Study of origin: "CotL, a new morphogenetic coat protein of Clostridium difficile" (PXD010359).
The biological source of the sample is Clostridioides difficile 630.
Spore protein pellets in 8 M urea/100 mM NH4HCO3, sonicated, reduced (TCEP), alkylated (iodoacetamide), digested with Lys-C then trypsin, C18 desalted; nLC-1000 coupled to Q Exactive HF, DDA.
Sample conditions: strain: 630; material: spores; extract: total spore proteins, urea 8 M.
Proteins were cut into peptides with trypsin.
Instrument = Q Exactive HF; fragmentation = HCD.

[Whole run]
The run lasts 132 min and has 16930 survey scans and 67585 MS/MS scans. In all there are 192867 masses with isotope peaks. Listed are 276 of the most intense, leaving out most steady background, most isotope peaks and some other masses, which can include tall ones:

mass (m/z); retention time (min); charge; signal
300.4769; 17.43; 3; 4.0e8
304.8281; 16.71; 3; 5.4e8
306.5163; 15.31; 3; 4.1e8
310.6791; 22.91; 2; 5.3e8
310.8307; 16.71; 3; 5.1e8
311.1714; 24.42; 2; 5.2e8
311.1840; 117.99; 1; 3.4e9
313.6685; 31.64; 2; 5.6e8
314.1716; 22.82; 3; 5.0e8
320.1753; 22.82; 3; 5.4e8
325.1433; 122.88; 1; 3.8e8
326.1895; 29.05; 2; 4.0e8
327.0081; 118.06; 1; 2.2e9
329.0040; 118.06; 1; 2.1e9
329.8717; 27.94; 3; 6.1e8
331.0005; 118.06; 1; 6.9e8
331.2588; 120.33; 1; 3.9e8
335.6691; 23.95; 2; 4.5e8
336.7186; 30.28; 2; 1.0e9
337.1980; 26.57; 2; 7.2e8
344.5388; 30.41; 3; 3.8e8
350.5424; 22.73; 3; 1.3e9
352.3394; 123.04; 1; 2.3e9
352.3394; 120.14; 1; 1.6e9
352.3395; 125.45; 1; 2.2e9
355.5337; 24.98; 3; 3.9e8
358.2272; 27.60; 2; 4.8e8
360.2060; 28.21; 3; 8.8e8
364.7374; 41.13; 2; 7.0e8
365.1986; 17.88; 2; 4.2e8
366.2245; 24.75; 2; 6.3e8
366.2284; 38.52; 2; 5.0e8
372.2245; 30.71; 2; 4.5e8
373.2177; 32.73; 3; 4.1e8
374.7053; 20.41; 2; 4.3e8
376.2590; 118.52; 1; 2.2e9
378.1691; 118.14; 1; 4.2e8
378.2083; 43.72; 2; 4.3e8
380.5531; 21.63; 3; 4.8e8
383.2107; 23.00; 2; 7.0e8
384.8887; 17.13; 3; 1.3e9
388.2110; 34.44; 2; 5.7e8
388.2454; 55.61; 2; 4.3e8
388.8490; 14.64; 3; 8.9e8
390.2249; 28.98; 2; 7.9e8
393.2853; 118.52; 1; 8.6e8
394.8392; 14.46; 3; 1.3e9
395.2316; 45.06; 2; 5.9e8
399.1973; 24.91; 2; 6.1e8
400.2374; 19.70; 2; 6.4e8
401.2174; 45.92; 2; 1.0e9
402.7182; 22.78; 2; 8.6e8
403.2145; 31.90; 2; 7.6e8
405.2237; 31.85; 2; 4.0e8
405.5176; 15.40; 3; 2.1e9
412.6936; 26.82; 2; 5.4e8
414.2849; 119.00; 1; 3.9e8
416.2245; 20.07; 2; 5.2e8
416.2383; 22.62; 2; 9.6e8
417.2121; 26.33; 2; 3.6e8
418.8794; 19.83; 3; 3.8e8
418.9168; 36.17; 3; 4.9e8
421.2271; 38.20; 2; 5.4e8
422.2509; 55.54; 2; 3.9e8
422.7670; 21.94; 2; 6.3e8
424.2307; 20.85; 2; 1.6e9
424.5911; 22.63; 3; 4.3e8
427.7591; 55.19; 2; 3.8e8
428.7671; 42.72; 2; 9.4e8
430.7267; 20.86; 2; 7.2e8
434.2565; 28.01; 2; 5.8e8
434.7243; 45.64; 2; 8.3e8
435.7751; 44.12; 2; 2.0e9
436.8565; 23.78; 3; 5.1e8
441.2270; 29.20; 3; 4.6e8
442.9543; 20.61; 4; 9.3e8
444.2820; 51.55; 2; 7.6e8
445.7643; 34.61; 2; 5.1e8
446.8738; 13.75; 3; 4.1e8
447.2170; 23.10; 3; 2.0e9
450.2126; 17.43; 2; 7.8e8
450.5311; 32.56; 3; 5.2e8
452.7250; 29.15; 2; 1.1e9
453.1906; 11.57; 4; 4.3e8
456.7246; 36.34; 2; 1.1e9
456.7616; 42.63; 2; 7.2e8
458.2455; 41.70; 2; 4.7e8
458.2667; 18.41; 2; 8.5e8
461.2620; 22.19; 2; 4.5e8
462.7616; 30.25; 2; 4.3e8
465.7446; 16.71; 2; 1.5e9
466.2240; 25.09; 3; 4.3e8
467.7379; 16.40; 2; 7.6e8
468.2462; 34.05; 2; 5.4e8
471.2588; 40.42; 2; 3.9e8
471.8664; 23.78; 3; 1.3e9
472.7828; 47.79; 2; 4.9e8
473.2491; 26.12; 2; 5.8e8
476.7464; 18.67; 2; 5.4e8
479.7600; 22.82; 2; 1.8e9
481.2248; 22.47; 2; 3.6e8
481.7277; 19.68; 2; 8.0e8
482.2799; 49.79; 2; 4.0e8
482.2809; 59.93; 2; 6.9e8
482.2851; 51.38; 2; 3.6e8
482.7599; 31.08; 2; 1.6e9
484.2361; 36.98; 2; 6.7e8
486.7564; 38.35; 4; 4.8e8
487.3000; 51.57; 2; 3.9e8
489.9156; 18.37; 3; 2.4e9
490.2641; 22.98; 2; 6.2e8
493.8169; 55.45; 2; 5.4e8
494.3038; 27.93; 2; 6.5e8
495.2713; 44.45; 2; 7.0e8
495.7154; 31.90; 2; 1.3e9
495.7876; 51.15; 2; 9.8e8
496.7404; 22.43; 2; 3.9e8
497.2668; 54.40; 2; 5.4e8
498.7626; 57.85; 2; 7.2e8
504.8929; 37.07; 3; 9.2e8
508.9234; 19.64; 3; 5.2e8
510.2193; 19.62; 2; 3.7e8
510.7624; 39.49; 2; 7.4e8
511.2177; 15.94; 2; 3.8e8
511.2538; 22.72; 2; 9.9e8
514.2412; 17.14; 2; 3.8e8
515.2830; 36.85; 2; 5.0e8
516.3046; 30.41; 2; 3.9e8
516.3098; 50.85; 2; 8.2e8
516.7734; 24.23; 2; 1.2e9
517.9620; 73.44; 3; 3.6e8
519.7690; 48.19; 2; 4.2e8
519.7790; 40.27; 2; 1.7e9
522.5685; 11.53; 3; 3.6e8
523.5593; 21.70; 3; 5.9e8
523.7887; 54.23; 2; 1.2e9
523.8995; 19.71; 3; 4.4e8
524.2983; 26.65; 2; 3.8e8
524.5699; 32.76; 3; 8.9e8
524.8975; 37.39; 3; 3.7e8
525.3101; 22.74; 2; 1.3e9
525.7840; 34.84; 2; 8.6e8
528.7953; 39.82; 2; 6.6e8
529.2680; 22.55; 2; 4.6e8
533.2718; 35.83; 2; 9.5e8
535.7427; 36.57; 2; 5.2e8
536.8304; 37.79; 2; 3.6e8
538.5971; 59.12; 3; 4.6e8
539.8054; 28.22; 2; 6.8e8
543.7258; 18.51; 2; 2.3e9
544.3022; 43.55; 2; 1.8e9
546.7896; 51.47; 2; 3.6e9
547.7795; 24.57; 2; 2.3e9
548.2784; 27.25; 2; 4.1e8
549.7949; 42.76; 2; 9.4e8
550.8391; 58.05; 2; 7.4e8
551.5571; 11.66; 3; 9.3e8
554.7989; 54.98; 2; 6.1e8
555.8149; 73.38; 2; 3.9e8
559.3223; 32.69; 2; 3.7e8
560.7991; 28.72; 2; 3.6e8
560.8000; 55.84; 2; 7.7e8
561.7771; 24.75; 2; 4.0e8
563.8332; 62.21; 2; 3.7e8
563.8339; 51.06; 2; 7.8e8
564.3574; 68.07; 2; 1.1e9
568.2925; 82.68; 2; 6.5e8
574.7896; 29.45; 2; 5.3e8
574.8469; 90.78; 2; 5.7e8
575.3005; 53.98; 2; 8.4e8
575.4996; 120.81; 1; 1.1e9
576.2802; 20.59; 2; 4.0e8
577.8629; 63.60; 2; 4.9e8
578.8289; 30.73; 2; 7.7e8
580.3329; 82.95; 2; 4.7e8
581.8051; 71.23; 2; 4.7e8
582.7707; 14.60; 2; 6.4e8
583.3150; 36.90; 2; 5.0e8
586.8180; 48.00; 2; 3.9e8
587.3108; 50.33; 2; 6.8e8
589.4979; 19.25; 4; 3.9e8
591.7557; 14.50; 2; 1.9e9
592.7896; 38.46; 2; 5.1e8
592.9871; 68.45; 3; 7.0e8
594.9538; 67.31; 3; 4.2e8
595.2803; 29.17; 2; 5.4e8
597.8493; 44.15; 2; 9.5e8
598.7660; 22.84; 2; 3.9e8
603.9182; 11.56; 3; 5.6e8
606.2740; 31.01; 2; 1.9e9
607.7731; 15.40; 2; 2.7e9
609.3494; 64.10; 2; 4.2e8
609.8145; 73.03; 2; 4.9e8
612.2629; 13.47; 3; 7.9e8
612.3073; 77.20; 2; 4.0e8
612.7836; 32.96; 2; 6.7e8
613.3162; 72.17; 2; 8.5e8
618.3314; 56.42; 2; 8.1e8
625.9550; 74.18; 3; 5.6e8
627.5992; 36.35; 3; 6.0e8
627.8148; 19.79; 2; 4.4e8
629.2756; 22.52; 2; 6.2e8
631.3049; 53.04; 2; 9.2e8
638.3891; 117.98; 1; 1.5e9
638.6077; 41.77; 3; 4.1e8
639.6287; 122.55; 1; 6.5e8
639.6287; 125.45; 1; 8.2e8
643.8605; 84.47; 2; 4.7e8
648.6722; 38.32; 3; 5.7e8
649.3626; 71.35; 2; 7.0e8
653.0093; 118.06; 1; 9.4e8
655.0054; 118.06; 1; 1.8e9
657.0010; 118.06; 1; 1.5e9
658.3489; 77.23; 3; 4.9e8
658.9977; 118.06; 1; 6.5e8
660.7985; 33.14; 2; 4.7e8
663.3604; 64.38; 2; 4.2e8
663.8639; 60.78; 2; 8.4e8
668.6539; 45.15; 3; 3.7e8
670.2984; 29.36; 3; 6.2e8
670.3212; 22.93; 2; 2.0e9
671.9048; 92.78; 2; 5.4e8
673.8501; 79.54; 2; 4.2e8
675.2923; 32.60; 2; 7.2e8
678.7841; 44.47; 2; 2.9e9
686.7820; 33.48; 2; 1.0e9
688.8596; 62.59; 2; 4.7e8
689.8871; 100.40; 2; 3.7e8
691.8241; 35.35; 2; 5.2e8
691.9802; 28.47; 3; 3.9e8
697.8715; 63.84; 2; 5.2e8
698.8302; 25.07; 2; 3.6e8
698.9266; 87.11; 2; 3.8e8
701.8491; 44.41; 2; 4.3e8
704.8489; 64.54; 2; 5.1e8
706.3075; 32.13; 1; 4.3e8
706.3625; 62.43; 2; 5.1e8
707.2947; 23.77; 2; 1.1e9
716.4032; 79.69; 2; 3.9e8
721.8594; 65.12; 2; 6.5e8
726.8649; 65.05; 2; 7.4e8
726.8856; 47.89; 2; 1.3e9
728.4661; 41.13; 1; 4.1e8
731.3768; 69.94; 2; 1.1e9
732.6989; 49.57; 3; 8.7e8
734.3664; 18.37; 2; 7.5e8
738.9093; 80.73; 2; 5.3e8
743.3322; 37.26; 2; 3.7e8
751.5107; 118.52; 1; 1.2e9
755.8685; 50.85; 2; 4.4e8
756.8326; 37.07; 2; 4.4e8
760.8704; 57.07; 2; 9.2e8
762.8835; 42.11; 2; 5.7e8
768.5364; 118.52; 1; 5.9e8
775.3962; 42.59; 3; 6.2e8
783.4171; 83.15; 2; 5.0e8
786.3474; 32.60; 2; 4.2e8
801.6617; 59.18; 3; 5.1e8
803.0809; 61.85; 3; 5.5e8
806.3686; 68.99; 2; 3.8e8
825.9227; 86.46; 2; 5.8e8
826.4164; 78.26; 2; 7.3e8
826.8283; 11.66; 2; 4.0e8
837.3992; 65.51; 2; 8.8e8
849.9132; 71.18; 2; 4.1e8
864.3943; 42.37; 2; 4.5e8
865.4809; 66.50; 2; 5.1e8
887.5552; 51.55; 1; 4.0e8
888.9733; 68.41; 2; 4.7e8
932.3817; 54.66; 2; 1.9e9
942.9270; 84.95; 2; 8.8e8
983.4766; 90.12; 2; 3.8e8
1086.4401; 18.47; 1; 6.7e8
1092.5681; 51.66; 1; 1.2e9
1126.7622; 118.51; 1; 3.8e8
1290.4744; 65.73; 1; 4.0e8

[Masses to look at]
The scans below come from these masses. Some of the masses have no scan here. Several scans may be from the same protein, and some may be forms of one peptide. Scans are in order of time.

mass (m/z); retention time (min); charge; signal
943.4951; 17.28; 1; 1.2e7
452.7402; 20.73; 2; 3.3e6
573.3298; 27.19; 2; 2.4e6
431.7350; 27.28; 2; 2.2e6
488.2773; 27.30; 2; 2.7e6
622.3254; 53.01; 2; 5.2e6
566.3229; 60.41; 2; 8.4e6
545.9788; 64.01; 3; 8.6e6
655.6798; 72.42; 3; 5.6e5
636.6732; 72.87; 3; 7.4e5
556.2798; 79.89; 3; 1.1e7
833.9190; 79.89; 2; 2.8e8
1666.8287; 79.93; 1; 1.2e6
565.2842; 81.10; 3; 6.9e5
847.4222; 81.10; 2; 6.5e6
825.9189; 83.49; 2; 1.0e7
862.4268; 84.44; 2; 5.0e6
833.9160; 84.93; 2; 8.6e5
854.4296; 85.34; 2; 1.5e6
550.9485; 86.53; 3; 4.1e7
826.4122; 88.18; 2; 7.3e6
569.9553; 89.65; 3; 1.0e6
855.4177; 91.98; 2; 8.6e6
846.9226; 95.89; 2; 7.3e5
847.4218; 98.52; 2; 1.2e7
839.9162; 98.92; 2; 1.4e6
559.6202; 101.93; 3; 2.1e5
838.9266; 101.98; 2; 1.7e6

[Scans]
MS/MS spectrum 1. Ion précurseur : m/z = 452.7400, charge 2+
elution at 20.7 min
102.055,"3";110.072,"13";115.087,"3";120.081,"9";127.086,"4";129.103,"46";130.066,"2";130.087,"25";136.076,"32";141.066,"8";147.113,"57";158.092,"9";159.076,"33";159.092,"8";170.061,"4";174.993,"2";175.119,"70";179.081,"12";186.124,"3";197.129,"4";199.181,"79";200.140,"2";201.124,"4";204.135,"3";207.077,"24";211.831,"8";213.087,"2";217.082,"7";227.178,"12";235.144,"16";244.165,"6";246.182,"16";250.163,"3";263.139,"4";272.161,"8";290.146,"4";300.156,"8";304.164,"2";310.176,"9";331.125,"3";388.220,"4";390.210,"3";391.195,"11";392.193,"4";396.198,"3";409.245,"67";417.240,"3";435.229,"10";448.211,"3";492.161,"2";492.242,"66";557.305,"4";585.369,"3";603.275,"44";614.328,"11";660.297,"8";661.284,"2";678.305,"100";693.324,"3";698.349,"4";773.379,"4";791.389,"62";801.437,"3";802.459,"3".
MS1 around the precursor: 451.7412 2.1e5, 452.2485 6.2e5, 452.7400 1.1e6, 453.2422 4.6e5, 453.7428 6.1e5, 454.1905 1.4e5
Matches:
1. ILE[+57.0215]TTDR	very likely
Peak annotations: 158.092: y1-NH3, 175.119: y1, 199.181: a2, 217.082: internal TD, 227.178: b2, 272.161: internal LE[+57.0215]-CO, 290.146: y2, 300.156: internal LE[+57.0215], 391.195: y3, 396.198: y6^2+, 492.242: y4, 660.297: y5-H2O, 661.284: y5-NH3, 678.305: y5, 773.379: y6-H2O, 791.389: y6

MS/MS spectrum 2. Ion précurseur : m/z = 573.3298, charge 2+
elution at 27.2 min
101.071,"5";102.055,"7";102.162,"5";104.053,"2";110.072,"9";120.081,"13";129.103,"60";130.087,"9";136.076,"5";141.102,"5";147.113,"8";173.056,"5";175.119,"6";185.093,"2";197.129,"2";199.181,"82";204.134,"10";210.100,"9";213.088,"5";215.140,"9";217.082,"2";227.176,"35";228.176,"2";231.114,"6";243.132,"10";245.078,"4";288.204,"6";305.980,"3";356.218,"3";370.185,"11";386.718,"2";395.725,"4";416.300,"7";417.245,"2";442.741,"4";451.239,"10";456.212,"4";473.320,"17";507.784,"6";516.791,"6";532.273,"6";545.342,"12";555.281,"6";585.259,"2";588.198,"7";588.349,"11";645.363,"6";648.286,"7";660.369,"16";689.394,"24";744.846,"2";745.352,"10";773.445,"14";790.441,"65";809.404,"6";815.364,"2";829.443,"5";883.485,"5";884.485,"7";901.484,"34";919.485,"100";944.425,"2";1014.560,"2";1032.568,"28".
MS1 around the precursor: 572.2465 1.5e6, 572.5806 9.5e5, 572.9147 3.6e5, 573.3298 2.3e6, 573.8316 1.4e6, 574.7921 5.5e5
Matches:
1. ILETTD[+57.0215]RIK	toss-up
Peak annotations: 102.055: immonium E, 129.103: y1-H2O, 130.087: y1-NH3, 147.113: y1, 199.181: a2, 215.140: internal LE-CO, 227.176: b2, 243.132: internal LE, 356.218: b3, 386.718: y6-H2O^2+, 395.725: y6^2+, 416.300: y3, 451.239: y7-H2O^2+, 507.784: y8-H2O^2+, 516.791: y8^2+, 588.349: y4, 689.394: y5, 790.441: y6, 919.485: y7, 1014.560: y8-H2O, 1032.568: y8

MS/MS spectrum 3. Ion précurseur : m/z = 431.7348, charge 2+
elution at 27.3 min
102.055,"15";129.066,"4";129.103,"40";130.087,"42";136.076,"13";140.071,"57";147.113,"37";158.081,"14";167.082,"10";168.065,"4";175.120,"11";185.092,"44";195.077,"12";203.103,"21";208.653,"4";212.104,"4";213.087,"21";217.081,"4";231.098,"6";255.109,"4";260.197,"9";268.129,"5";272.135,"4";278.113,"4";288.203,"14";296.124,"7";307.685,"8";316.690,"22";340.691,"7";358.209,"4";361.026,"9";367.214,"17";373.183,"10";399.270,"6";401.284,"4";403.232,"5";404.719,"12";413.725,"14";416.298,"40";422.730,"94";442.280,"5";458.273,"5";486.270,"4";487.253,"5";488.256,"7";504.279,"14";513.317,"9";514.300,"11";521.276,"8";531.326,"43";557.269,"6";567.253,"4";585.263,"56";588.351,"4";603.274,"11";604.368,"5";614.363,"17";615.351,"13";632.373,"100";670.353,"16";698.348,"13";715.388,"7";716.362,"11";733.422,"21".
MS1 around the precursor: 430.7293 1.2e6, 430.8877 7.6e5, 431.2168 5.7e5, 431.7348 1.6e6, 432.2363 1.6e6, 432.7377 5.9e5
Matches:
1. ETTDRIK	near certain
Peak annotations: 102.055: a1, 129.103: y1-H2O, 130.087: y1-NH3, 147.113: y1, 203.103: a2, 213.087: b2-H2O, 217.081: internal TD, 231.098: b2, 260.197: y2, 272.135: internal DR, 307.685: y5-H2O^2+, 316.690: y5^2+, 358.209: y6-H2O^2+, 367.214: y6^2+, 373.183: internal TDR, 399.270: y3-NH3, 416.298: y3, 422.730: parent-H2O^2+, 486.270: internal TDRI, 513.317: y4-H2O, 514.300: y4-NH3, 531.326: y4, 585.263: b5-H2O, 603.274: b5, 614.363: y5-H2O, 615.351: y5-NH3, 632.373: y5, 698.348: b6-H2O, 716.362: b6, 733.422: y6

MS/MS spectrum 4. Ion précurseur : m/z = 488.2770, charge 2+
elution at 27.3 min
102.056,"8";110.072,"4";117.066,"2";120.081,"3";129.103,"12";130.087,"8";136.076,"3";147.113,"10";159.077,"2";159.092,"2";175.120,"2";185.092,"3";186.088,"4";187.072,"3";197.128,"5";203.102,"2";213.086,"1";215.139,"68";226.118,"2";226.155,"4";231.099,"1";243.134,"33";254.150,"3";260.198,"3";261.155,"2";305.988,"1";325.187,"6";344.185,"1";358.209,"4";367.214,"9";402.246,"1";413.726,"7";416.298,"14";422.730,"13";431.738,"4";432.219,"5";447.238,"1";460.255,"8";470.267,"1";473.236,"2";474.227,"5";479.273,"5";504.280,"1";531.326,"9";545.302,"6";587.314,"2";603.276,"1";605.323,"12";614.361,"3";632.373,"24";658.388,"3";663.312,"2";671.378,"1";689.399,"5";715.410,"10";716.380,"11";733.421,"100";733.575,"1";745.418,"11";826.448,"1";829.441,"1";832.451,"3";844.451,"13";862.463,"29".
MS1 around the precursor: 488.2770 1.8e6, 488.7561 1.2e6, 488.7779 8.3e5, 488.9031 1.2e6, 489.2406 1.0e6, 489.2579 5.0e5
Relative to scan 3, the neutral mass is about 113.08 Da heavier. The two peak together, so the shorter may have broken off the longer in the ion source. The peaks in common include scan 3's y1, y2, y3, y4, y5, y6 and y6^2+. Moved by the same mass: scan 3's b2 to 344.185 (b3 here), b6 to 829.441 (b7 here).
Matches:
1. LETTDRIK	near certain
Peak annotations: 102.056: immonium E, 129.103: y1-H2O, 130.087: y1-NH3, 147.113: y1, 185.092: internal TT-H2O, 203.102: internal TT, 213.086: internal ET-H2O, 215.139: a2, 231.099: internal ET, 243.134: b2, 260.198: y2, 344.185: b3, 358.209: y6-H2O^2+, 367.214: y6^2+, 416.298: y3, 422.730: y7-H2O^2+, 431.738: y7^2+, 479.273: parent-H2O^2+, 531.326: y4, 614.361: y5-H2O, 632.373: y5, 715.410: y6-H2O, 733.421: y6, 829.441: b7, 844.451: y7-H2O, 862.463: y7

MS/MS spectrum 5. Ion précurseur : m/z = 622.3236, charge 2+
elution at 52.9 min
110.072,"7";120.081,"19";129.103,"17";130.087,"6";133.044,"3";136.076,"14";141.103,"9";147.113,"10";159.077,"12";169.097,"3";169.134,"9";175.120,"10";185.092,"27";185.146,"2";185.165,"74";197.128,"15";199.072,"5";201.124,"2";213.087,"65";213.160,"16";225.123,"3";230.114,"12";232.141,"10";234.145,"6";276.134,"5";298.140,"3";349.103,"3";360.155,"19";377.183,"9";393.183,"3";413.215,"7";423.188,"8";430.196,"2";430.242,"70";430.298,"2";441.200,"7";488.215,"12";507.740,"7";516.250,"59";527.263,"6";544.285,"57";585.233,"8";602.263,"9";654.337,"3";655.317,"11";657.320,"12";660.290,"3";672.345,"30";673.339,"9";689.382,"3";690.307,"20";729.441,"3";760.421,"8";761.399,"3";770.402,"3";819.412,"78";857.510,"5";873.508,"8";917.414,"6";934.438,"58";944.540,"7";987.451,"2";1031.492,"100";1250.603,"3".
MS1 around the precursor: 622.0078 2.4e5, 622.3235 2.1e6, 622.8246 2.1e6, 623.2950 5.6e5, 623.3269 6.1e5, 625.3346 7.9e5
Matches:
1. VIPDFQNPTGR	near certain
Peak annotations: 120.081: immonium F, 159.077: internal TG, 175.120: y1, 185.092: internal PD-CO, 185.165: a2, 213.087: internal PD, 213.160: b2, 232.141: y2, 276.134: internal FQ, 360.155: internal PDF, 413.215: y4-NH3, 430.242: y4, 488.215: internal PDFQ, 507.740: y9-NH3^2+, 516.250: y9^2+, 527.263: y5-NH3, 544.285: y5, 602.263: internal PDFQN, 654.337: y6-H2O, 655.317: y6-NH3, 672.345: y6, 819.412: y7, 917.414: y8-NH3, 934.438: y8, 1031.492: y9

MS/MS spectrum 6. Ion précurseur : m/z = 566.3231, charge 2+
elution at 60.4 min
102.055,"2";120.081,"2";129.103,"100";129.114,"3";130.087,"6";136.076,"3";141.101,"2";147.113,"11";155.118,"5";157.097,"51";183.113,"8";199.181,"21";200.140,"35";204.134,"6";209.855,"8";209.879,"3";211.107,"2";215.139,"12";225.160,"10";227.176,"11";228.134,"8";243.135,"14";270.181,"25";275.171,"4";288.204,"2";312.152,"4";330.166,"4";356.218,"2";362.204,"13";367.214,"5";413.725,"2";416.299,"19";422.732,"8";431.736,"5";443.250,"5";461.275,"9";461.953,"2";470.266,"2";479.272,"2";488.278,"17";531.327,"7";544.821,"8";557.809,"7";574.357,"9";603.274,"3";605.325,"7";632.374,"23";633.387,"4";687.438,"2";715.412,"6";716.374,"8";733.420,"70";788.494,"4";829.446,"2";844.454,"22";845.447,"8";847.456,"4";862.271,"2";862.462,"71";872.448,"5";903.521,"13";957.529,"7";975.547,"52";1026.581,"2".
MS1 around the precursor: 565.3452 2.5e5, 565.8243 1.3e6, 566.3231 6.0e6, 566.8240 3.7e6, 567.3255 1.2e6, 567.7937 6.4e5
Compared with scan 4, this peptide measures about 156.09 Da heavier. The peaks in common include scan 4's y1, y3, y4, y5, y6, y6^2+, y7 and y7^2+.
Matches:
1. [+43.0058]-ILETTDRIK	likely
Peak annotations: 102.055: immonium E, 129.103: a1, 129.114: immonium R, 130.087: y1-NH3, 147.113: y1, 157.097: b1, 215.139: internal LE-CO, 243.135: internal LE, 270.181: b2, 367.214: y6^2+, 416.299: y3, 422.732: y7-H2O^2+, 431.736: y7^2+, 479.272: y8-H2O^2+, 488.278: y8^2+, 531.327: y4, 557.809: parent-NH3^2+, 632.374: y5, 715.412: y6-H2O, 733.420: y6, 844.454: y7-H2O, 862.462: y7, 872.448: b7, 957.529: y8-H2O, 975.547: y8

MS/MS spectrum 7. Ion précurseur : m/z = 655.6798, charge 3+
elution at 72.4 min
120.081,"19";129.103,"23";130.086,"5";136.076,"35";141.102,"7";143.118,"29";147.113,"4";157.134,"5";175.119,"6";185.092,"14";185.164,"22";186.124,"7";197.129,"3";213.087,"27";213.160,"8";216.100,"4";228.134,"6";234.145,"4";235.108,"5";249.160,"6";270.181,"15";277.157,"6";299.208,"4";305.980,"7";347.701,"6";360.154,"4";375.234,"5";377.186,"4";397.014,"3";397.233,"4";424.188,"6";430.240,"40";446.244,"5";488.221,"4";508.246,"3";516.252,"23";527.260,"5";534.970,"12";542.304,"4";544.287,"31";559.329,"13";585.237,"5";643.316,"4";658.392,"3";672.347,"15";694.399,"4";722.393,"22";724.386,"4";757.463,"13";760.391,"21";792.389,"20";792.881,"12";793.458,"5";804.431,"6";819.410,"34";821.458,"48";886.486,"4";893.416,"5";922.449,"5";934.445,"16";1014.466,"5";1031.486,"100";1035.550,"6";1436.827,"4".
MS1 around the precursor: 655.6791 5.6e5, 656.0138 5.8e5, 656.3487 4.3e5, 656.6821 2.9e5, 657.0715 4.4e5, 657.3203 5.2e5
Against scan 5, this peptide measures about 721.38 Da heavier. Recurring here: that scan's y1, y4, y5, y6, y7, y8, y9 and y9^2+.
Matches:
1. [+57.0215]-IKM[+15.9949]IYVIPDFQNPTGR	likely
2. IK[+57.0215]M[+15.9949]IYVIPDFQNPTGR	long shot
Peak annotations, taking the likeliest candidate: 120.081: immonium F, 136.076: immonium Y, 141.102: b2-H2O^2+, 143.118: a1, 175.119: y1, 185.092: internal PD-CO, 185.164: internal VI-CO, 213.087: internal PD, 213.160: internal VI, 249.160: internal IY-CO, 277.157: internal IY, 299.208: b2, 360.154: internal PDF, 424.188: internal M[+15.9949]IY, 430.240: y4, 446.244: b3, 516.252: y9^2+, 527.260: y5-NH3, 542.304: b4-NH3, 544.287: y5, 559.329: b4, 658.392: b5-CH4SO, 672.347: y6, 694.399: a5, 722.393: b5, 757.463: b6-CH4SO, 760.391: y13^2+, 804.431: b6-NH3, 819.410: y7, 821.458: b6, 934.445: y8, 1014.466: y9-NH3, 1031.486: y9

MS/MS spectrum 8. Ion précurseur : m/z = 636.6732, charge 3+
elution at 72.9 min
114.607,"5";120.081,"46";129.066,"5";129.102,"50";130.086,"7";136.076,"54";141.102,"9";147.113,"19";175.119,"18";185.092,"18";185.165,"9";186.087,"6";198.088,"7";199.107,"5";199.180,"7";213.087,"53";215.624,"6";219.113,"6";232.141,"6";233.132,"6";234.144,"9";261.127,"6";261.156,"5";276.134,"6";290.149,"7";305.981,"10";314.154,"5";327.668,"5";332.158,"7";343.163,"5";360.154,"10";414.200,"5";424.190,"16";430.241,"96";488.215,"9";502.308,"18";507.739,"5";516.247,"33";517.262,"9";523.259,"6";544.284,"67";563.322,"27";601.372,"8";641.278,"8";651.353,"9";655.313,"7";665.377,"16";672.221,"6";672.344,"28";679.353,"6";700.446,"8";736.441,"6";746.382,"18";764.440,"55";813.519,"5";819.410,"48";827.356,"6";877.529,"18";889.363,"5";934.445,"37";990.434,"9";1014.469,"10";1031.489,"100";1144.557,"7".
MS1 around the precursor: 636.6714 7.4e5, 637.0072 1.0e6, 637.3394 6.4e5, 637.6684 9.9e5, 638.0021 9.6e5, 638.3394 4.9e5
Against scan 5, this peptide measures about 664.37 Da heavier. Recurring here: that scan's y2, y4, y5, y6, y7, y8, y9 and y9^2+. Shifted by that mass: that scan's b2 to 877.529 (b7 here).
Matches:
1. IKM[+15.9949]IYVIPDFQNPTGR	near certain
Peak annotations: 120.081: immonium F, 136.076: immonium Y, 175.119: y1, 185.092: internal PD-CO, 199.107: internal PT, 213.087: internal PD, 215.624: y4^2+, 232.141: y2, 233.132: internal M[+15.9949]I-CO, 261.127: internal M[+15.9949]I, 276.134: internal FQ, 327.668: y6-H2O^2+, 360.154: internal PDF, 424.190: internal M[+15.9949]IY, 430.241: y4, 488.215: internal PDFQ, 502.308: b4, 507.739: y9-NH3^2+, 516.247: y9^2+, 523.259: internal M[+15.9949]IYV, 544.284: y5, 601.372: b5-CH4SO, 655.313: y6-NH3, 665.377: b5, 672.344: y6, 736.441: a6, 764.440: b6, 813.519: b7-CH4SO, 819.410: y7, 877.529: b7, 934.445: y8, 1014.469: y9-NH3, 1031.489: y9, 1144.557: y10

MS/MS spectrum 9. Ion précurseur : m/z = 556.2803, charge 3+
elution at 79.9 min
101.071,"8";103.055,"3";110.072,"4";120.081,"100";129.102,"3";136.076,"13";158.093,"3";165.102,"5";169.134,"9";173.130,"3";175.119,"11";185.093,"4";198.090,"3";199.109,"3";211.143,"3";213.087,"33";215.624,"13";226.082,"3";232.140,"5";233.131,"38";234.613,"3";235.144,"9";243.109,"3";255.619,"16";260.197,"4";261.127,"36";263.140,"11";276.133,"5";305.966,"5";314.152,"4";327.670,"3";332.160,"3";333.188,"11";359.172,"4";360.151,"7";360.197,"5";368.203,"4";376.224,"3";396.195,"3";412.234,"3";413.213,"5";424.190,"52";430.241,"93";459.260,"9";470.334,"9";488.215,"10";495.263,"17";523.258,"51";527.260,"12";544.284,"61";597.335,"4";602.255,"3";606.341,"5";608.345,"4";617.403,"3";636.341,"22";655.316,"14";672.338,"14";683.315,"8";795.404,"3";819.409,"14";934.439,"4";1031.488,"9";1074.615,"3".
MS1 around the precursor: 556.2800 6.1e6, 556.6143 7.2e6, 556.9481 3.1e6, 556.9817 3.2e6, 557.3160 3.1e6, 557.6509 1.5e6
Compared with scan 8, the neutral mass is about 241.18 Da lighter. The peaks in common include scan 8's y2, y4, y4^2+, y5, y6, y7, y8 and y9. Moved by the same mass: scan 8's b4 to 261.127 (b2 here), b5 to 424.190 (b3 here), b6 to 523.258 (b4 here), b7 to 636.341 (b5 here).
Matches:
1. M[+15.9949]IYVIPDFQNPTGR	near certain
Peak annotations: 101.071: immonium Q, 120.081: immonium F, 136.076: immonium Y, 158.093: y1-NH3, 175.119: y1, 185.093: internal PD-CO, 199.109: internal PT, 211.143: internal IP, 213.087: internal PD, 215.624: y4^2+, 232.140: y2, 233.131: a2, 235.144: internal YV-CO, 243.109: internal QN, 261.127: b2, 263.140: internal YV, 276.133: internal FQ, 327.670: y6-H2O^2+, 333.188: y3, 376.224: internal IYV, 396.195: a3, 412.234: y4-H2O, 413.213: y4-NH3, 424.190: b3, 430.241: y4, 459.260: b4-CH4SO, 488.215: internal PDFQ, 495.263: a4, 523.258: b4, 527.260: y5-NH3, 544.284: y5, 602.255: internal PDFQN, 608.345: a5, 636.341: b5, 655.316: y6-NH3, 672.338: y6, 819.409: y7, 934.439: y8, 1031.488: y9

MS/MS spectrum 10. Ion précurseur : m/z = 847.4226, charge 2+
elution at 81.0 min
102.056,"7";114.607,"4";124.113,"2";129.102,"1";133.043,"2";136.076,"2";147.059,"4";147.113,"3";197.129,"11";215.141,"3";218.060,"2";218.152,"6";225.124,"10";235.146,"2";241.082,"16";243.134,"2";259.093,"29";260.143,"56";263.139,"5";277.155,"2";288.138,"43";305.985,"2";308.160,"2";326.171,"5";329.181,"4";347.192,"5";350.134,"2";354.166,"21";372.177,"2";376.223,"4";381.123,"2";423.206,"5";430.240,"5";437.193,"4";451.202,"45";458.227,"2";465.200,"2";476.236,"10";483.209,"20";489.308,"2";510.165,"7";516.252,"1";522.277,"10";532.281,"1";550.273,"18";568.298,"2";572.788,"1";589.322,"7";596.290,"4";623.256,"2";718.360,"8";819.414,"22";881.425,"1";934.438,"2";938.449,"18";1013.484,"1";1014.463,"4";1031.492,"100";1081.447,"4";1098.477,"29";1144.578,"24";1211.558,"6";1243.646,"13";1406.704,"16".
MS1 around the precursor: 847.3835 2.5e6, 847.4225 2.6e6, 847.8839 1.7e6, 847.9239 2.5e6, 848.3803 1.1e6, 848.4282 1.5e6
Against scan 9, this peptide measures about 27.01 Da heavier. The peaks in common include scan 9's y4, y7, y8 and y9. Shifted by that mass: scan 9's b2 to 288.138, b3 to 451.202, b4 to 550.273.
Matches:
1. [+43.0058]-MIYVIPDFQNPTGR	very likely
Peak annotations: 136.076: immonium Y, 147.059: a1, 235.146: internal YV-CO, 260.143: a2, 263.139: internal YV, 277.155: internal IY, 288.138: b2, 326.171: internal IPD, 376.223: internal IYV, 423.206: a3, 430.240: y4, 451.202: b3, 489.308: internal IYVI, 516.252: y9^2+, 522.277: a4, 550.273: b4, 572.788: y10^2+, 819.414: y7, 934.438: y8, 1013.484: y9-H2O, 1014.463: y9-NH3, 1031.492: y9, 1144.578: y10, 1243.646: y11, 1406.704: y12

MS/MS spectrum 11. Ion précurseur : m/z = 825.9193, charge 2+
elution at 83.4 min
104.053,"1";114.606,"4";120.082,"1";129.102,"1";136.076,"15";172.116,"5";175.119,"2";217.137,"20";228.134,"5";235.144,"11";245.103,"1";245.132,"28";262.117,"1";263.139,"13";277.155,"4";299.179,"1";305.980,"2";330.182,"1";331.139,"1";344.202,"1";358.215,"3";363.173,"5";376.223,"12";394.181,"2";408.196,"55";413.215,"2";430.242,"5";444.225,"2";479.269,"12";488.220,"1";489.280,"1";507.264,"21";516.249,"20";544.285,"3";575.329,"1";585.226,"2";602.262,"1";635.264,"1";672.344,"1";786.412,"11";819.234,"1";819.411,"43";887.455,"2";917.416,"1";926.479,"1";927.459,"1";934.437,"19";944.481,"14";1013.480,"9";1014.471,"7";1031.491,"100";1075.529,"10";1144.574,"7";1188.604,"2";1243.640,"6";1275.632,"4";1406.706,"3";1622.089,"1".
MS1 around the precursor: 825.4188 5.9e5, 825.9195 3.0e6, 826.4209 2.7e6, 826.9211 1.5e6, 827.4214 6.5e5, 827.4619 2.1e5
Relative to scan 9, this peptide measures about 16.00 Da lighter. Shared peaks include that scan's y1, y4, y5, y6, y7, y8 and y9. Shifted by that mass: scan 9's b2 to 245.132, b3 to 408.196, b4 to 507.264.
Matches:
1. MIYVIPDFQNPTGR	near certain
Peak annotations: 104.053: immonium M, 120.082: immonium F, 136.076: immonium Y, 175.119: y1, 217.137: a2, 235.144: internal YV-CO, 245.132: b2, 263.139: internal YV, 277.155: internal IY, 376.223: internal IYV, 408.196: b3, 413.215: y4-NH3, 430.242: y4, 479.269: a4, 507.264: b4, 516.249: y9^2+, 544.285: y5, 602.262: internal PDFQN, 672.344: y6, 819.411: y7, 917.416: y8-NH3, 934.437: y8, 1013.480: y9-H2O, 1014.471: y9-NH3, 1031.491: y9, 1144.574: y10, 1243.640: y11, 1406.706: y12

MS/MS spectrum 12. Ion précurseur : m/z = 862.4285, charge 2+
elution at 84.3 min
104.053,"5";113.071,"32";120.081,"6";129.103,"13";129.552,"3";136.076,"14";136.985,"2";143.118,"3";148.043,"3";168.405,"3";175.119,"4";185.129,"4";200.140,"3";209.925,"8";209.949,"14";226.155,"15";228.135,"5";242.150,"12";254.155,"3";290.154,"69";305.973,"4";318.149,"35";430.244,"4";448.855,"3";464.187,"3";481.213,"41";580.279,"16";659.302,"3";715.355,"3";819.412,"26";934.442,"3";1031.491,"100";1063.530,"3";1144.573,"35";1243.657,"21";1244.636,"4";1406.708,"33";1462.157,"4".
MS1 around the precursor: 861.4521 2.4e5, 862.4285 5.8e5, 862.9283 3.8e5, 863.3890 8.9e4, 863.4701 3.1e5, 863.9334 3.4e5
Compared with scan 9, the neutral mass is about 57.02 Da heavier. Recurring here: scan 9's y1, y4, y7, y8 and y9. Shifted by that mass: scan 9's b2 to 318.149, b3 to 481.213, b4 to 580.279.
Matches:
1. [+57.0215]-M[+15.9949]IYVIPDFQNPTGR	likely
Peak annotations: 104.053: immonium M, 120.081: immonium F, 136.076: immonium Y, 175.119: y1, 290.154: a2, 318.149: b2, 430.244: y4, 481.213: b3, 580.279: b4, 819.412: y7, 934.442: y8, 1031.491: y9, 1144.573: y10, 1406.708: y12

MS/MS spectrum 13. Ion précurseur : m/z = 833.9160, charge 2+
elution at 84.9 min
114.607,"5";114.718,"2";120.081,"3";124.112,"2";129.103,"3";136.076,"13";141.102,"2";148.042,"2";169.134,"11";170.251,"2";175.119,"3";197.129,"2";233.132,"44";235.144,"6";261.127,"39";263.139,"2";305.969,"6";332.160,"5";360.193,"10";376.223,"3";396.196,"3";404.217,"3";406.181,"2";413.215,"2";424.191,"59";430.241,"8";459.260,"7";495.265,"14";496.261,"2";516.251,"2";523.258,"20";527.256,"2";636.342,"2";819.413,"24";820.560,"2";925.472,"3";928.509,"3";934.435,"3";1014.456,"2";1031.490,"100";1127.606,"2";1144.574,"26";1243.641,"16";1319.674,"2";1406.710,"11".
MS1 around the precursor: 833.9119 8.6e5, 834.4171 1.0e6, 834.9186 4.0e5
Same neutral mass as scan 9, at another charge, but 5 min later. The peaks in common include that scan's b3, b4, b5, y1, y4, y7, y8 and y9.
Matches:
1. M[+15.9949]IYVIPDFQNPTGR	near certain
Peak annotations: 120.081: immonium F, 136.076: immonium Y, 175.119: y1, 197.129: b2-CH4SO, 233.132: a2, 235.144: internal YV-CO, 261.127: b2, 263.139: internal YV, 360.193: b3-CH4SO, 376.223: internal IYV, 396.196: a3, 406.181: b3-H2O, 413.215: y4-NH3, 424.191: b3, 430.241: y4, 459.260: b4-CH4SO, 495.265: a4, 516.251: y9^2+, 523.258: b4, 527.256: y5-NH3, 636.342: b5, 819.413: y7, 934.435: y8, 1014.456: y9-NH3, 1031.490: y9, 1144.574: y10, 1243.641: y11, 1406.710: y12

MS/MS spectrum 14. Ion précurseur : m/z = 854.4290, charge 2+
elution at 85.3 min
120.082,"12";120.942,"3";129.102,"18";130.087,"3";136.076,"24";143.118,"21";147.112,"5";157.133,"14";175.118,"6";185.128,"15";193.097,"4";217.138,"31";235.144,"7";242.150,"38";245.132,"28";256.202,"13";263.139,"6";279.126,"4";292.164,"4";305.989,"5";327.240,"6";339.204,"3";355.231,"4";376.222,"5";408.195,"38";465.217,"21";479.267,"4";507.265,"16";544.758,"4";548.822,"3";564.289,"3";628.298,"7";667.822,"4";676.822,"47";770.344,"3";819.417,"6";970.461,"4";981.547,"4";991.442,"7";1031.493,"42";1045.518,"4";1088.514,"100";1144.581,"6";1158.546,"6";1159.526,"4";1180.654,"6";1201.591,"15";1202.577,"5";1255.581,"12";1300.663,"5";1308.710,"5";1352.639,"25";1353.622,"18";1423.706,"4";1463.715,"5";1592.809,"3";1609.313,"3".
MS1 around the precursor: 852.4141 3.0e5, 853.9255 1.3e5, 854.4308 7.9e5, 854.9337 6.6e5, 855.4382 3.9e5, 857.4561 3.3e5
Relative to scan 11, the neutral mass is about 57.02 Da heavier. Shared peaks include that scan's b2, b3, b4, y1 and y7. Shifted by that mass, divided by the ion's charge: scan 11's y8 to 991.442, y9 to 1088.514, y9^2+ to 544.758, y10 to 1201.591, y11 to 1300.663.
Matches:
1. MIYVIPD[+57.0215]FQNPTGR	very likely
Peak annotations: 120.082: immonium F, 136.076: immonium Y, 175.118: y1, 217.138: a2, 235.144: internal YV-CO, 245.132: b2, 263.139: internal YV, 376.222: internal IYV, 408.195: b3, 479.267: a4, 507.265: b4, 544.758: y9^2+, 819.417: y7, 991.442: y8, 1088.514: y9, 1201.591: y10, 1300.663: y11, 1463.715: y12

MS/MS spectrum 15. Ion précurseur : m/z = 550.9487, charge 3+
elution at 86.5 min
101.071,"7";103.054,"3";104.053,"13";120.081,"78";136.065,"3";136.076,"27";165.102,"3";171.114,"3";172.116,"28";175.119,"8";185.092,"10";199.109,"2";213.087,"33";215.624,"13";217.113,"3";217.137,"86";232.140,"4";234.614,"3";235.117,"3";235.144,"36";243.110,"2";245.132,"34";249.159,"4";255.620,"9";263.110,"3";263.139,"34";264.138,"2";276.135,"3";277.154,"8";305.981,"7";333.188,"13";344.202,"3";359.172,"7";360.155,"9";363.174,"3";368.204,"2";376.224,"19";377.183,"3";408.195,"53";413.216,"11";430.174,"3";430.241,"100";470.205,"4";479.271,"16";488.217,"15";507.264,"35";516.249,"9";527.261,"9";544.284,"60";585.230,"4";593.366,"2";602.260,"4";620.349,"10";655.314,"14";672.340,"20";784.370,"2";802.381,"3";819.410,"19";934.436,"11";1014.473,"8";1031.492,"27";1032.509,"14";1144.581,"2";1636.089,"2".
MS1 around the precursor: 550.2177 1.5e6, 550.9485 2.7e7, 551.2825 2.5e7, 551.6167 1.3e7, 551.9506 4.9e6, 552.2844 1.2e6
Same neutral mass as scan 11, in a different charge state, but 3 min later. Shared peaks include that scan's y4, y5, y6, y7, y8, y9, y9^2+ and y10.
Matches:
1. MIYVIPDFQNPTGR	near certain
Peak annotations: 101.071: immonium Q, 104.053: immonium M, 120.081: immonium F, 136.076: immonium Y, 171.114: internal PT-CO, 175.119: y1, 185.092: internal PD-CO, 199.109: internal PT, 213.087: internal PD, 215.624: y4^2+, 217.137: a2, 232.140: y2, 235.144: internal YV-CO, 243.110: internal QN, 245.132: b2, 249.159: internal IY-CO, 263.139: internal YV, 276.135: internal FQ, 277.154: internal IY, 333.188: y3, 360.155: internal PDF, 376.224: internal IYV, 408.195: b3, 413.216: y4-NH3, 430.241: y4, 479.271: a4, 488.217: internal PDFQ, 507.264: b4, 516.249: y9^2+, 527.261: y5-NH3, 544.284: y5, 602.260: internal PDFQN, 620.349: b5, 655.314: y6-NH3, 672.340: y6, 802.381: y7-NH3, 819.410: y7, 934.436: y8, 1014.473: y9-NH3, 1031.492: y9, 1144.581: y10

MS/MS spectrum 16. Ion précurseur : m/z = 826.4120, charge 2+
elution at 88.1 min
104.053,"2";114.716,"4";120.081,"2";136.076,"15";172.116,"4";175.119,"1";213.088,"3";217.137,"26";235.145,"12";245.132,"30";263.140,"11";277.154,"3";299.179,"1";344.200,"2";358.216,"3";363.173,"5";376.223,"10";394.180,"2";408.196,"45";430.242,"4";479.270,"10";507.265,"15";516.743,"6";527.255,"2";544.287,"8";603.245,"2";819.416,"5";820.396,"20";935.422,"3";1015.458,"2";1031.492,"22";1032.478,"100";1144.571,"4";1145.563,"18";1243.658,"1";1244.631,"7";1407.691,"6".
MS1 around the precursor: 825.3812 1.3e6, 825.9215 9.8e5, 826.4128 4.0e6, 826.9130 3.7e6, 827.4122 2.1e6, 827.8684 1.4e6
Against scan 15, the neutral mass is about 0.99 Da heavier. The peaks in common include that scan's b2, b3, b4, y1, y4 and y5. Shifted by that mass, divided by the ion's charge: scan 15's y7 to 820.396, y8 to 935.422, y9 to 1032.478, y9^2+ to 516.743, y10 to 1145.563.
Matches:
1. MIYVIPDFQ[+0.9840]NPTGR	very likely
Peak annotations: 104.053: immonium M, 120.081: immonium F, 136.076: immonium Y, 175.119: y1, 213.088: internal PD, 217.137: a2, 235.145: internal YV-CO, 245.132: b2, 263.140: internal YV, 277.154: internal IY, 376.223: internal IYV, 408.196: b3, 430.242: y4, 479.270: a4, 507.265: b4, 516.743: y9^2+, 527.255: y5-NH3, 544.287: y5, 603.245: internal PDFQ[+0.9840]N, 820.396: y7, 935.422: y8, 1015.458: y9-NH3, 1032.478: y9, 1145.563: y10, 1244.631: y11, 1407.691: y12

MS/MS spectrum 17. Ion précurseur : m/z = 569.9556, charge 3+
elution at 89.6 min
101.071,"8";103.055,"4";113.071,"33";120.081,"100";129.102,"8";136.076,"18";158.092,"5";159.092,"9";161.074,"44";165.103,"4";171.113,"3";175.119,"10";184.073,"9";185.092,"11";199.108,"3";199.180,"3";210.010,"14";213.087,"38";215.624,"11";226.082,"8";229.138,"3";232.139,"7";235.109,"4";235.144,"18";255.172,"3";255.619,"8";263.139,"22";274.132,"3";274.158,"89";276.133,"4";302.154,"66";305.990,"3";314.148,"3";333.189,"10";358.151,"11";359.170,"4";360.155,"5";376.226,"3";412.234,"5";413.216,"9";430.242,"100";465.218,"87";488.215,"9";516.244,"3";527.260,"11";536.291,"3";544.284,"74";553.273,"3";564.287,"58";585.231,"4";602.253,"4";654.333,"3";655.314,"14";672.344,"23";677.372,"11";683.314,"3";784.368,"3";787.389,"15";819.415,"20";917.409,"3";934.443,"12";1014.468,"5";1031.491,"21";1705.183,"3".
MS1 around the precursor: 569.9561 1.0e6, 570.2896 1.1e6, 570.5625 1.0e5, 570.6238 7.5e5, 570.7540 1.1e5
Relative to scan 15, the neutral mass is about 57.02 Da heavier. Shared peaks include scan 15's y3, y4, y4^2+, y5, y6, y7, y8 and y9. Moved by the same mass: scan 15's b2 to 302.154, b3 to 465.218, b4 to 564.287, b5 to 677.372.
Matches:
1. [+57.0215]-MIYVIPDFQNPTGR	likely
Peak annotations: 101.071: immonium Q, 120.081: immonium F, 136.076: immonium Y, 158.092: y1-NH3, 161.074: a1, 171.113: internal PT-CO, 175.119: y1, 185.092: internal PD-CO, 199.108: internal PT, 213.087: internal PD, 215.624: y4^2+, 232.139: y2, 235.144: internal YV-CO, 263.139: internal YV, 274.158: a2, 276.133: internal FQ, 302.154: b2, 333.189: y3, 360.155: internal PDF, 376.226: internal IYV, 412.234: y4-H2O, 413.216: y4-NH3, 430.242: y4, 465.218: b3, 488.215: internal PDFQ, 527.260: y5-NH3, 536.291: a4, 544.284: y5, 564.287: b4, 654.333: y6-H2O, 655.314: y6-NH3, 672.344: y6, 677.372: b5, 819.415: y7, 917.409: y8-NH3, 934.443: y8, 1014.468: y9-NH3, 1031.491: y9

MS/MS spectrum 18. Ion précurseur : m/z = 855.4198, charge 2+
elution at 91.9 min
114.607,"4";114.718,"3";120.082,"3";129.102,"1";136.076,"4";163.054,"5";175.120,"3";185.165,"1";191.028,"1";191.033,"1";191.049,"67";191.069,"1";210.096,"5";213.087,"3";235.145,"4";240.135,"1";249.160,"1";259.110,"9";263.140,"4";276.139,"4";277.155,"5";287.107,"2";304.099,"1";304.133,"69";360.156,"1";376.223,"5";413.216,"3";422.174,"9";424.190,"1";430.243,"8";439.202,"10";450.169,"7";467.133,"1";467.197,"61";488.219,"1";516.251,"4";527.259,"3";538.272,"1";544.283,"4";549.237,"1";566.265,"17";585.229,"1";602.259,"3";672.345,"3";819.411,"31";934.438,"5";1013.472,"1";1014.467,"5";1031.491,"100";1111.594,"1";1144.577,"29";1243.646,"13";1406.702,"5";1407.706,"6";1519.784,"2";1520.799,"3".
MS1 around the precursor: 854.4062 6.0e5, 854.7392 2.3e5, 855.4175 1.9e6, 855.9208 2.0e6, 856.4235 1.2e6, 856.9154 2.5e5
Relative to scan 10, this peptide measures about 15.99 Da heavier. Shared peaks include that scan's y4, y7, y8, y9, y9^2+, y10, y11 and y12. Moved by the same mass: scan 10's b2 to 304.133, b3 to 467.197, b4 to 566.265.
Matches:
1. [+43.0058]-M[+15.9949]IYVIPDFQNPTGR	very likely
Peak annotations: 120.082: immonium F, 136.076: immonium Y, 163.054: a1, 175.120: y1, 191.049: b1, 213.087: internal PD, 235.145: internal YV-CO, 240.135: b2-CH4SO, 249.160: internal IY-CO, 263.140: internal YV, 276.139: a2, 277.155: internal IY, 304.133: b2, 360.156: internal PDF, 376.223: internal IYV, 413.216: y4-NH3, 430.243: y4, 439.202: a3, 467.197: b3, 516.251: y9^2+, 527.259: y5-NH3, 538.272: a4, 544.283: y5, 566.265: b4, 602.259: internal PDFQN, 672.345: y6, 819.411: y7, 934.438: y8, 1013.472: y9-H2O, 1014.467: y9-NH3, 1031.491: y9, 1144.577: y10, 1243.646: y11, 1406.702: y12, 1407.706: y12 13C, 1519.784: y13, 1520.799: y13 13C

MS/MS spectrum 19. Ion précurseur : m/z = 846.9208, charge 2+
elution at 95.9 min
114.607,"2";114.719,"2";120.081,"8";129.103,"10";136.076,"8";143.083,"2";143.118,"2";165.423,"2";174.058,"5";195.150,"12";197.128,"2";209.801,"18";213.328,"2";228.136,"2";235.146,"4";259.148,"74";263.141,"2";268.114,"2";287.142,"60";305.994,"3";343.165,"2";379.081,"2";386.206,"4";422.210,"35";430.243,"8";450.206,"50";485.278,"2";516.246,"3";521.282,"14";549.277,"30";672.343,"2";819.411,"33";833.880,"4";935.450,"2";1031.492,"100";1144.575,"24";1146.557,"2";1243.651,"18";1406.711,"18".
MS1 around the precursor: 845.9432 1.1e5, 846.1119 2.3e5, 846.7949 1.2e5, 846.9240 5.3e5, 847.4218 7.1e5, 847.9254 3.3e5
Compared with scan 15, this peptide measures about 42.00 Da heavier. Recurring here: that scan's y4, y6, y7, y9, y9^2+ and y10. Moved by the same mass: scan 15's b2 to 287.142, b3 to 450.206, b4 to 549.277.
Matches:
1. [+42.0106]-MIYVIPDFQNPTGR	very likely
Peak annotations: 120.081: immonium F, 136.076: immonium Y, 174.058: b1, 235.146: internal YV-CO, 259.148: a2, 263.141: internal YV, 287.142: b2, 422.210: a3, 430.243: y4, 450.206: b3, 516.246: y9^2+, 521.282: a4, 549.277: b4, 672.343: y6, 819.411: y7, 1031.492: y9, 1144.575: y10, 1243.651: y11, 1406.711: y12

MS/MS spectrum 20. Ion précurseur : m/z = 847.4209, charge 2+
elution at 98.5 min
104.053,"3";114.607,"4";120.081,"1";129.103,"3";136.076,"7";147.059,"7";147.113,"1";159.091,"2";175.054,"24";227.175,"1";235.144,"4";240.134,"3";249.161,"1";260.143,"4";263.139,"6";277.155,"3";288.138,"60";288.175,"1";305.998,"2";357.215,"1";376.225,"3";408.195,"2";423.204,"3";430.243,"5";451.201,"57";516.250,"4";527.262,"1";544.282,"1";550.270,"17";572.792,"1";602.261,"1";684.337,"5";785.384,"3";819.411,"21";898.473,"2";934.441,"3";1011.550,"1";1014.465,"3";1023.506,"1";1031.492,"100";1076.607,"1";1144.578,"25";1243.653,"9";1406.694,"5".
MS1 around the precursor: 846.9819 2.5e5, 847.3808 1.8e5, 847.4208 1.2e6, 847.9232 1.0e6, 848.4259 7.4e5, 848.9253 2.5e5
The same precursor as scan 10, but 17 min later. Shared peaks include that scan's y4, y7, y8, y9, y9^2+, y10, y10^2+ and y11.
Matches:
1. [+43.0058]-MIYVIPDFQNPTGR	very likely
Peak annotations: 104.053: immonium M, 120.081: immonium F, 136.076: immonium Y, 147.059: a1, 175.054: b1, 235.144: internal YV-CO, 249.161: internal IY-CO, 260.143: a2, 263.139: internal YV, 277.155: internal IY, 288.138: b2, 376.225: internal IYV, 423.204: a3, 430.243: y4, 451.201: b3, 516.250: y9^2+, 527.262: y5-NH3, 544.282: y5, 550.270: b4, 572.792: y10^2+, 602.261: internal PDFQN, 819.411: y7, 934.441: y8, 1014.465: y9-NH3, 1031.492: y9, 1144.578: y10, 1243.653: y11

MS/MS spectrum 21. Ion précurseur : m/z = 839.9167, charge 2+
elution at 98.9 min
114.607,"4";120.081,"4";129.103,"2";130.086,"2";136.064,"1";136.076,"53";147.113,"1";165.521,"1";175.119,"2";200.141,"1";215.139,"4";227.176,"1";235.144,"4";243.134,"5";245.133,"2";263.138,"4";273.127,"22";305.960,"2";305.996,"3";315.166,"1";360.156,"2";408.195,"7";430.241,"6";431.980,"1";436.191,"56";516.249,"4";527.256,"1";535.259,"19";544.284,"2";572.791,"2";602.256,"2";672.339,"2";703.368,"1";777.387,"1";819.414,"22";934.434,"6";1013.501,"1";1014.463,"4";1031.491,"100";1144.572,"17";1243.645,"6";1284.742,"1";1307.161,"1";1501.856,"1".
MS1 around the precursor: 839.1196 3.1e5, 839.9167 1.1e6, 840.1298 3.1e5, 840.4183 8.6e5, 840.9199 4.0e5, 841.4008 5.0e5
Against scan 15, the neutral mass is about 27.99 Da heavier. The peaks in common include scan 15's y4, y5, y6, y7, y8, y9, y9^2+ and y10. Moved by the same mass: scan 15's b2 to 273.127, b3 to 436.191, b4 to 535.259.
Matches:
1. [+27.9949]-MIYVIPDFQNPTGR	very likely
Peak annotations: 120.081: immonium F, 136.076: immonium Y, 175.119: y1, 235.144: internal YV-CO, 245.133: a2, 263.138: internal YV, 273.127: b2, 360.156: internal PDF, 408.195: a3, 430.241: y4, 436.191: b3, 516.249: y9^2+, 527.256: y5-NH3, 535.259: b4, 544.284: y5, 572.791: y10^2+, 602.256: internal PDFQN, 672.339: y6, 819.414: y7, 934.434: y8, 1014.463: y9-NH3, 1031.491: y9, 1144.572: y10, 1243.645: y11

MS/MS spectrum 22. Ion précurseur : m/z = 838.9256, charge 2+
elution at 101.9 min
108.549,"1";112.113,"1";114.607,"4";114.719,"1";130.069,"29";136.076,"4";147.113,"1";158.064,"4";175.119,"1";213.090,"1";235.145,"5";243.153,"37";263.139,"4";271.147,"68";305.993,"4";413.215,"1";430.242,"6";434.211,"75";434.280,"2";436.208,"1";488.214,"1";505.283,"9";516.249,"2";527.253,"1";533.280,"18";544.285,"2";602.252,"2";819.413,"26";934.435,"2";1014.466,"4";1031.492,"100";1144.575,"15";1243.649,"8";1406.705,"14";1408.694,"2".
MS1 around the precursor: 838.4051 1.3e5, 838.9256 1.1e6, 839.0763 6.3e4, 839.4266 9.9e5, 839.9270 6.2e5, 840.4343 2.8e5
Against scan 15, this peptide measures about 26.01 Da heavier. The peaks in common include scan 15's y1, y4, y5, y7, y8, y9, y9^2+ and y10. Moved by the same mass: that scan's b2 to 271.147, b3 to 434.211, b4 to 533.280.
Matches:
1. [+26.0157]-MIYVIPDFQNPTGR	very likely
Peak annotations: 130.069: a1, 136.076: immonium Y, 158.064: b1, 175.119: y1, 213.090: internal PD, 235.145: internal YV-CO, 243.153: a2, 263.139: internal YV, 271.147: b2, 413.215: y4-NH3, 430.242: y4, 434.211: b3, 488.214: internal PDFQ, 505.283: a4, 516.249: y9^2+, 527.253: y5-NH3, 533.280: b4, 544.285: y5, 819.413: y7, 934.435: y8, 1014.466: y9-NH3, 1031.492: y9, 1144.575: y10, 1243.649: y11, 1406.705: y12

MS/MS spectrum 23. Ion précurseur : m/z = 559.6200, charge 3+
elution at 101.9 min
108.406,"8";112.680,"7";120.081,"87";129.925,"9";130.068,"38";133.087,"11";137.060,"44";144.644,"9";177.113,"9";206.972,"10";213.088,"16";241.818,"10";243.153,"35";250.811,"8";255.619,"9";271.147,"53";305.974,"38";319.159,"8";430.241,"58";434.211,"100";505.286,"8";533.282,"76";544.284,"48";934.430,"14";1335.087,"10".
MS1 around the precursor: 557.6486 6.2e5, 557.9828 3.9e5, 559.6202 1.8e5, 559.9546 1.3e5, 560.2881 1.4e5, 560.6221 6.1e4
Matches:
1. [+26.0157]-MIYVIPDFQNPTGR	toss-up
Peak annotations: 120.081: immonium F, 130.068: a1, 213.088: internal PD, 243.153: a2, 271.147: b2, 430.241: y4, 434.211: b3, 505.286: a4, 533.282: b4, 544.284: y5, 934.430: y8

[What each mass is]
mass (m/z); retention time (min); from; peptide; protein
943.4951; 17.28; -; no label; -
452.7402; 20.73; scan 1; ILE[+57.0215]TTDR; Aminotransferase (Q181R8)
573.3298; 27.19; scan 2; ILETTD[+57.0215]RIK (only a guess); Aminotransferase (Q181R8), if the peptide is right
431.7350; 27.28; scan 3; ETTDRIK; Aminotransferase (Q181R8)
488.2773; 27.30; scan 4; LETTDRIK; Aminotransferase (Q181R8)
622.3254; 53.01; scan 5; VIPDFQNPTGR; Aminotransferase (Q181R8)
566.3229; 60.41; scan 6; [+43.0058]-ILETTDRIK (uncertain); Aminotransferase (Q181R8), if the peptide is right
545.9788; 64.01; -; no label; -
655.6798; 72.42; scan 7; [+57.0215]-IKM[+15.9949]IYVIPDFQNPTGR (uncertain); Aminotransferase (Q181R8), if the peptide is right
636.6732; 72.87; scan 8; IKM[+15.9949]IYVIPDFQNPTGR; Aminotransferase (Q181R8)
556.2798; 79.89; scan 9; M[+15.9949]IYVIPDFQNPTGR; Aminotransferase (Q181R8)
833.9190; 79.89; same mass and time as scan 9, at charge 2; M[+15.9949]IYVIPDFQNPTGR; Aminotransferase (Q181R8)
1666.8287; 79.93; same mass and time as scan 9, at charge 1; M[+15.9949]IYVIPDFQNPTGR; Aminotransferase (Q181R8)
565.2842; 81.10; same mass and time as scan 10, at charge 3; [+43.0058]-MIYVIPDFQNPTGR; Aminotransferase (Q181R8)
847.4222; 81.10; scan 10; [+43.0058]-MIYVIPDFQNPTGR; Aminotransferase (Q181R8)
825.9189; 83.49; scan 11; MIYVIPDFQNPTGR; Aminotransferase (Q181R8)
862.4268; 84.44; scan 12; [+57.0215]-M[+15.9949]IYVIPDFQNPTGR (uncertain); Aminotransferase (Q181R8), if the peptide is right
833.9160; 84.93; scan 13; M[+15.9949]IYVIPDFQNPTGR; Aminotransferase (Q181R8)
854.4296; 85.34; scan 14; MIYVIPD[+57.0215]FQNPTGR; Aminotransferase (Q181R8)
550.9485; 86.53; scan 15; MIYVIPDFQNPTGR; Aminotransferase (Q181R8)
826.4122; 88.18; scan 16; MIYVIPDFQ[+0.9840]NPTGR; Aminotransferase (Q181R8)
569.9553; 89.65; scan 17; [+57.0215]-MIYVIPDFQNPTGR (uncertain); Aminotransferase (Q181R8), if the peptide is right
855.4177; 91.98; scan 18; [+43.0058]-M[+15.9949]IYVIPDFQNPTGR; Aminotransferase (Q181R8)
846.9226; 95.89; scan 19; [+42.0106]-MIYVIPDFQNPTGR; Aminotransferase (Q181R8)
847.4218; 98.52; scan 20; [+43.0058]-MIYVIPDFQNPTGR; Aminotransferase (Q181R8)
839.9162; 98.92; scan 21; [+27.9949]-MIYVIPDFQNPTGR; Aminotransferase (Q181R8)
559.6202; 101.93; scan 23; [+26.0157]-MIYVIPDFQNPTGR (only a guess); Aminotransferase (Q181R8), if the peptide is right
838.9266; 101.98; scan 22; [+26.0157]-MIYVIPDFQNPTGR; Aminotransferase (Q181R8)

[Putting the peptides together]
- Scans 1, 3, 4, 5, 8, 9, 10, 11, 13, 14, 15, 16, 18, 19, 20, 21 and 22: 6 peptides of Aminotransferase (CD630_36640, Q181R8). These scans cover residues 158-180 of its 398 residues. Scans 2, 6, 7, 12, 17 and 23 may belong here too.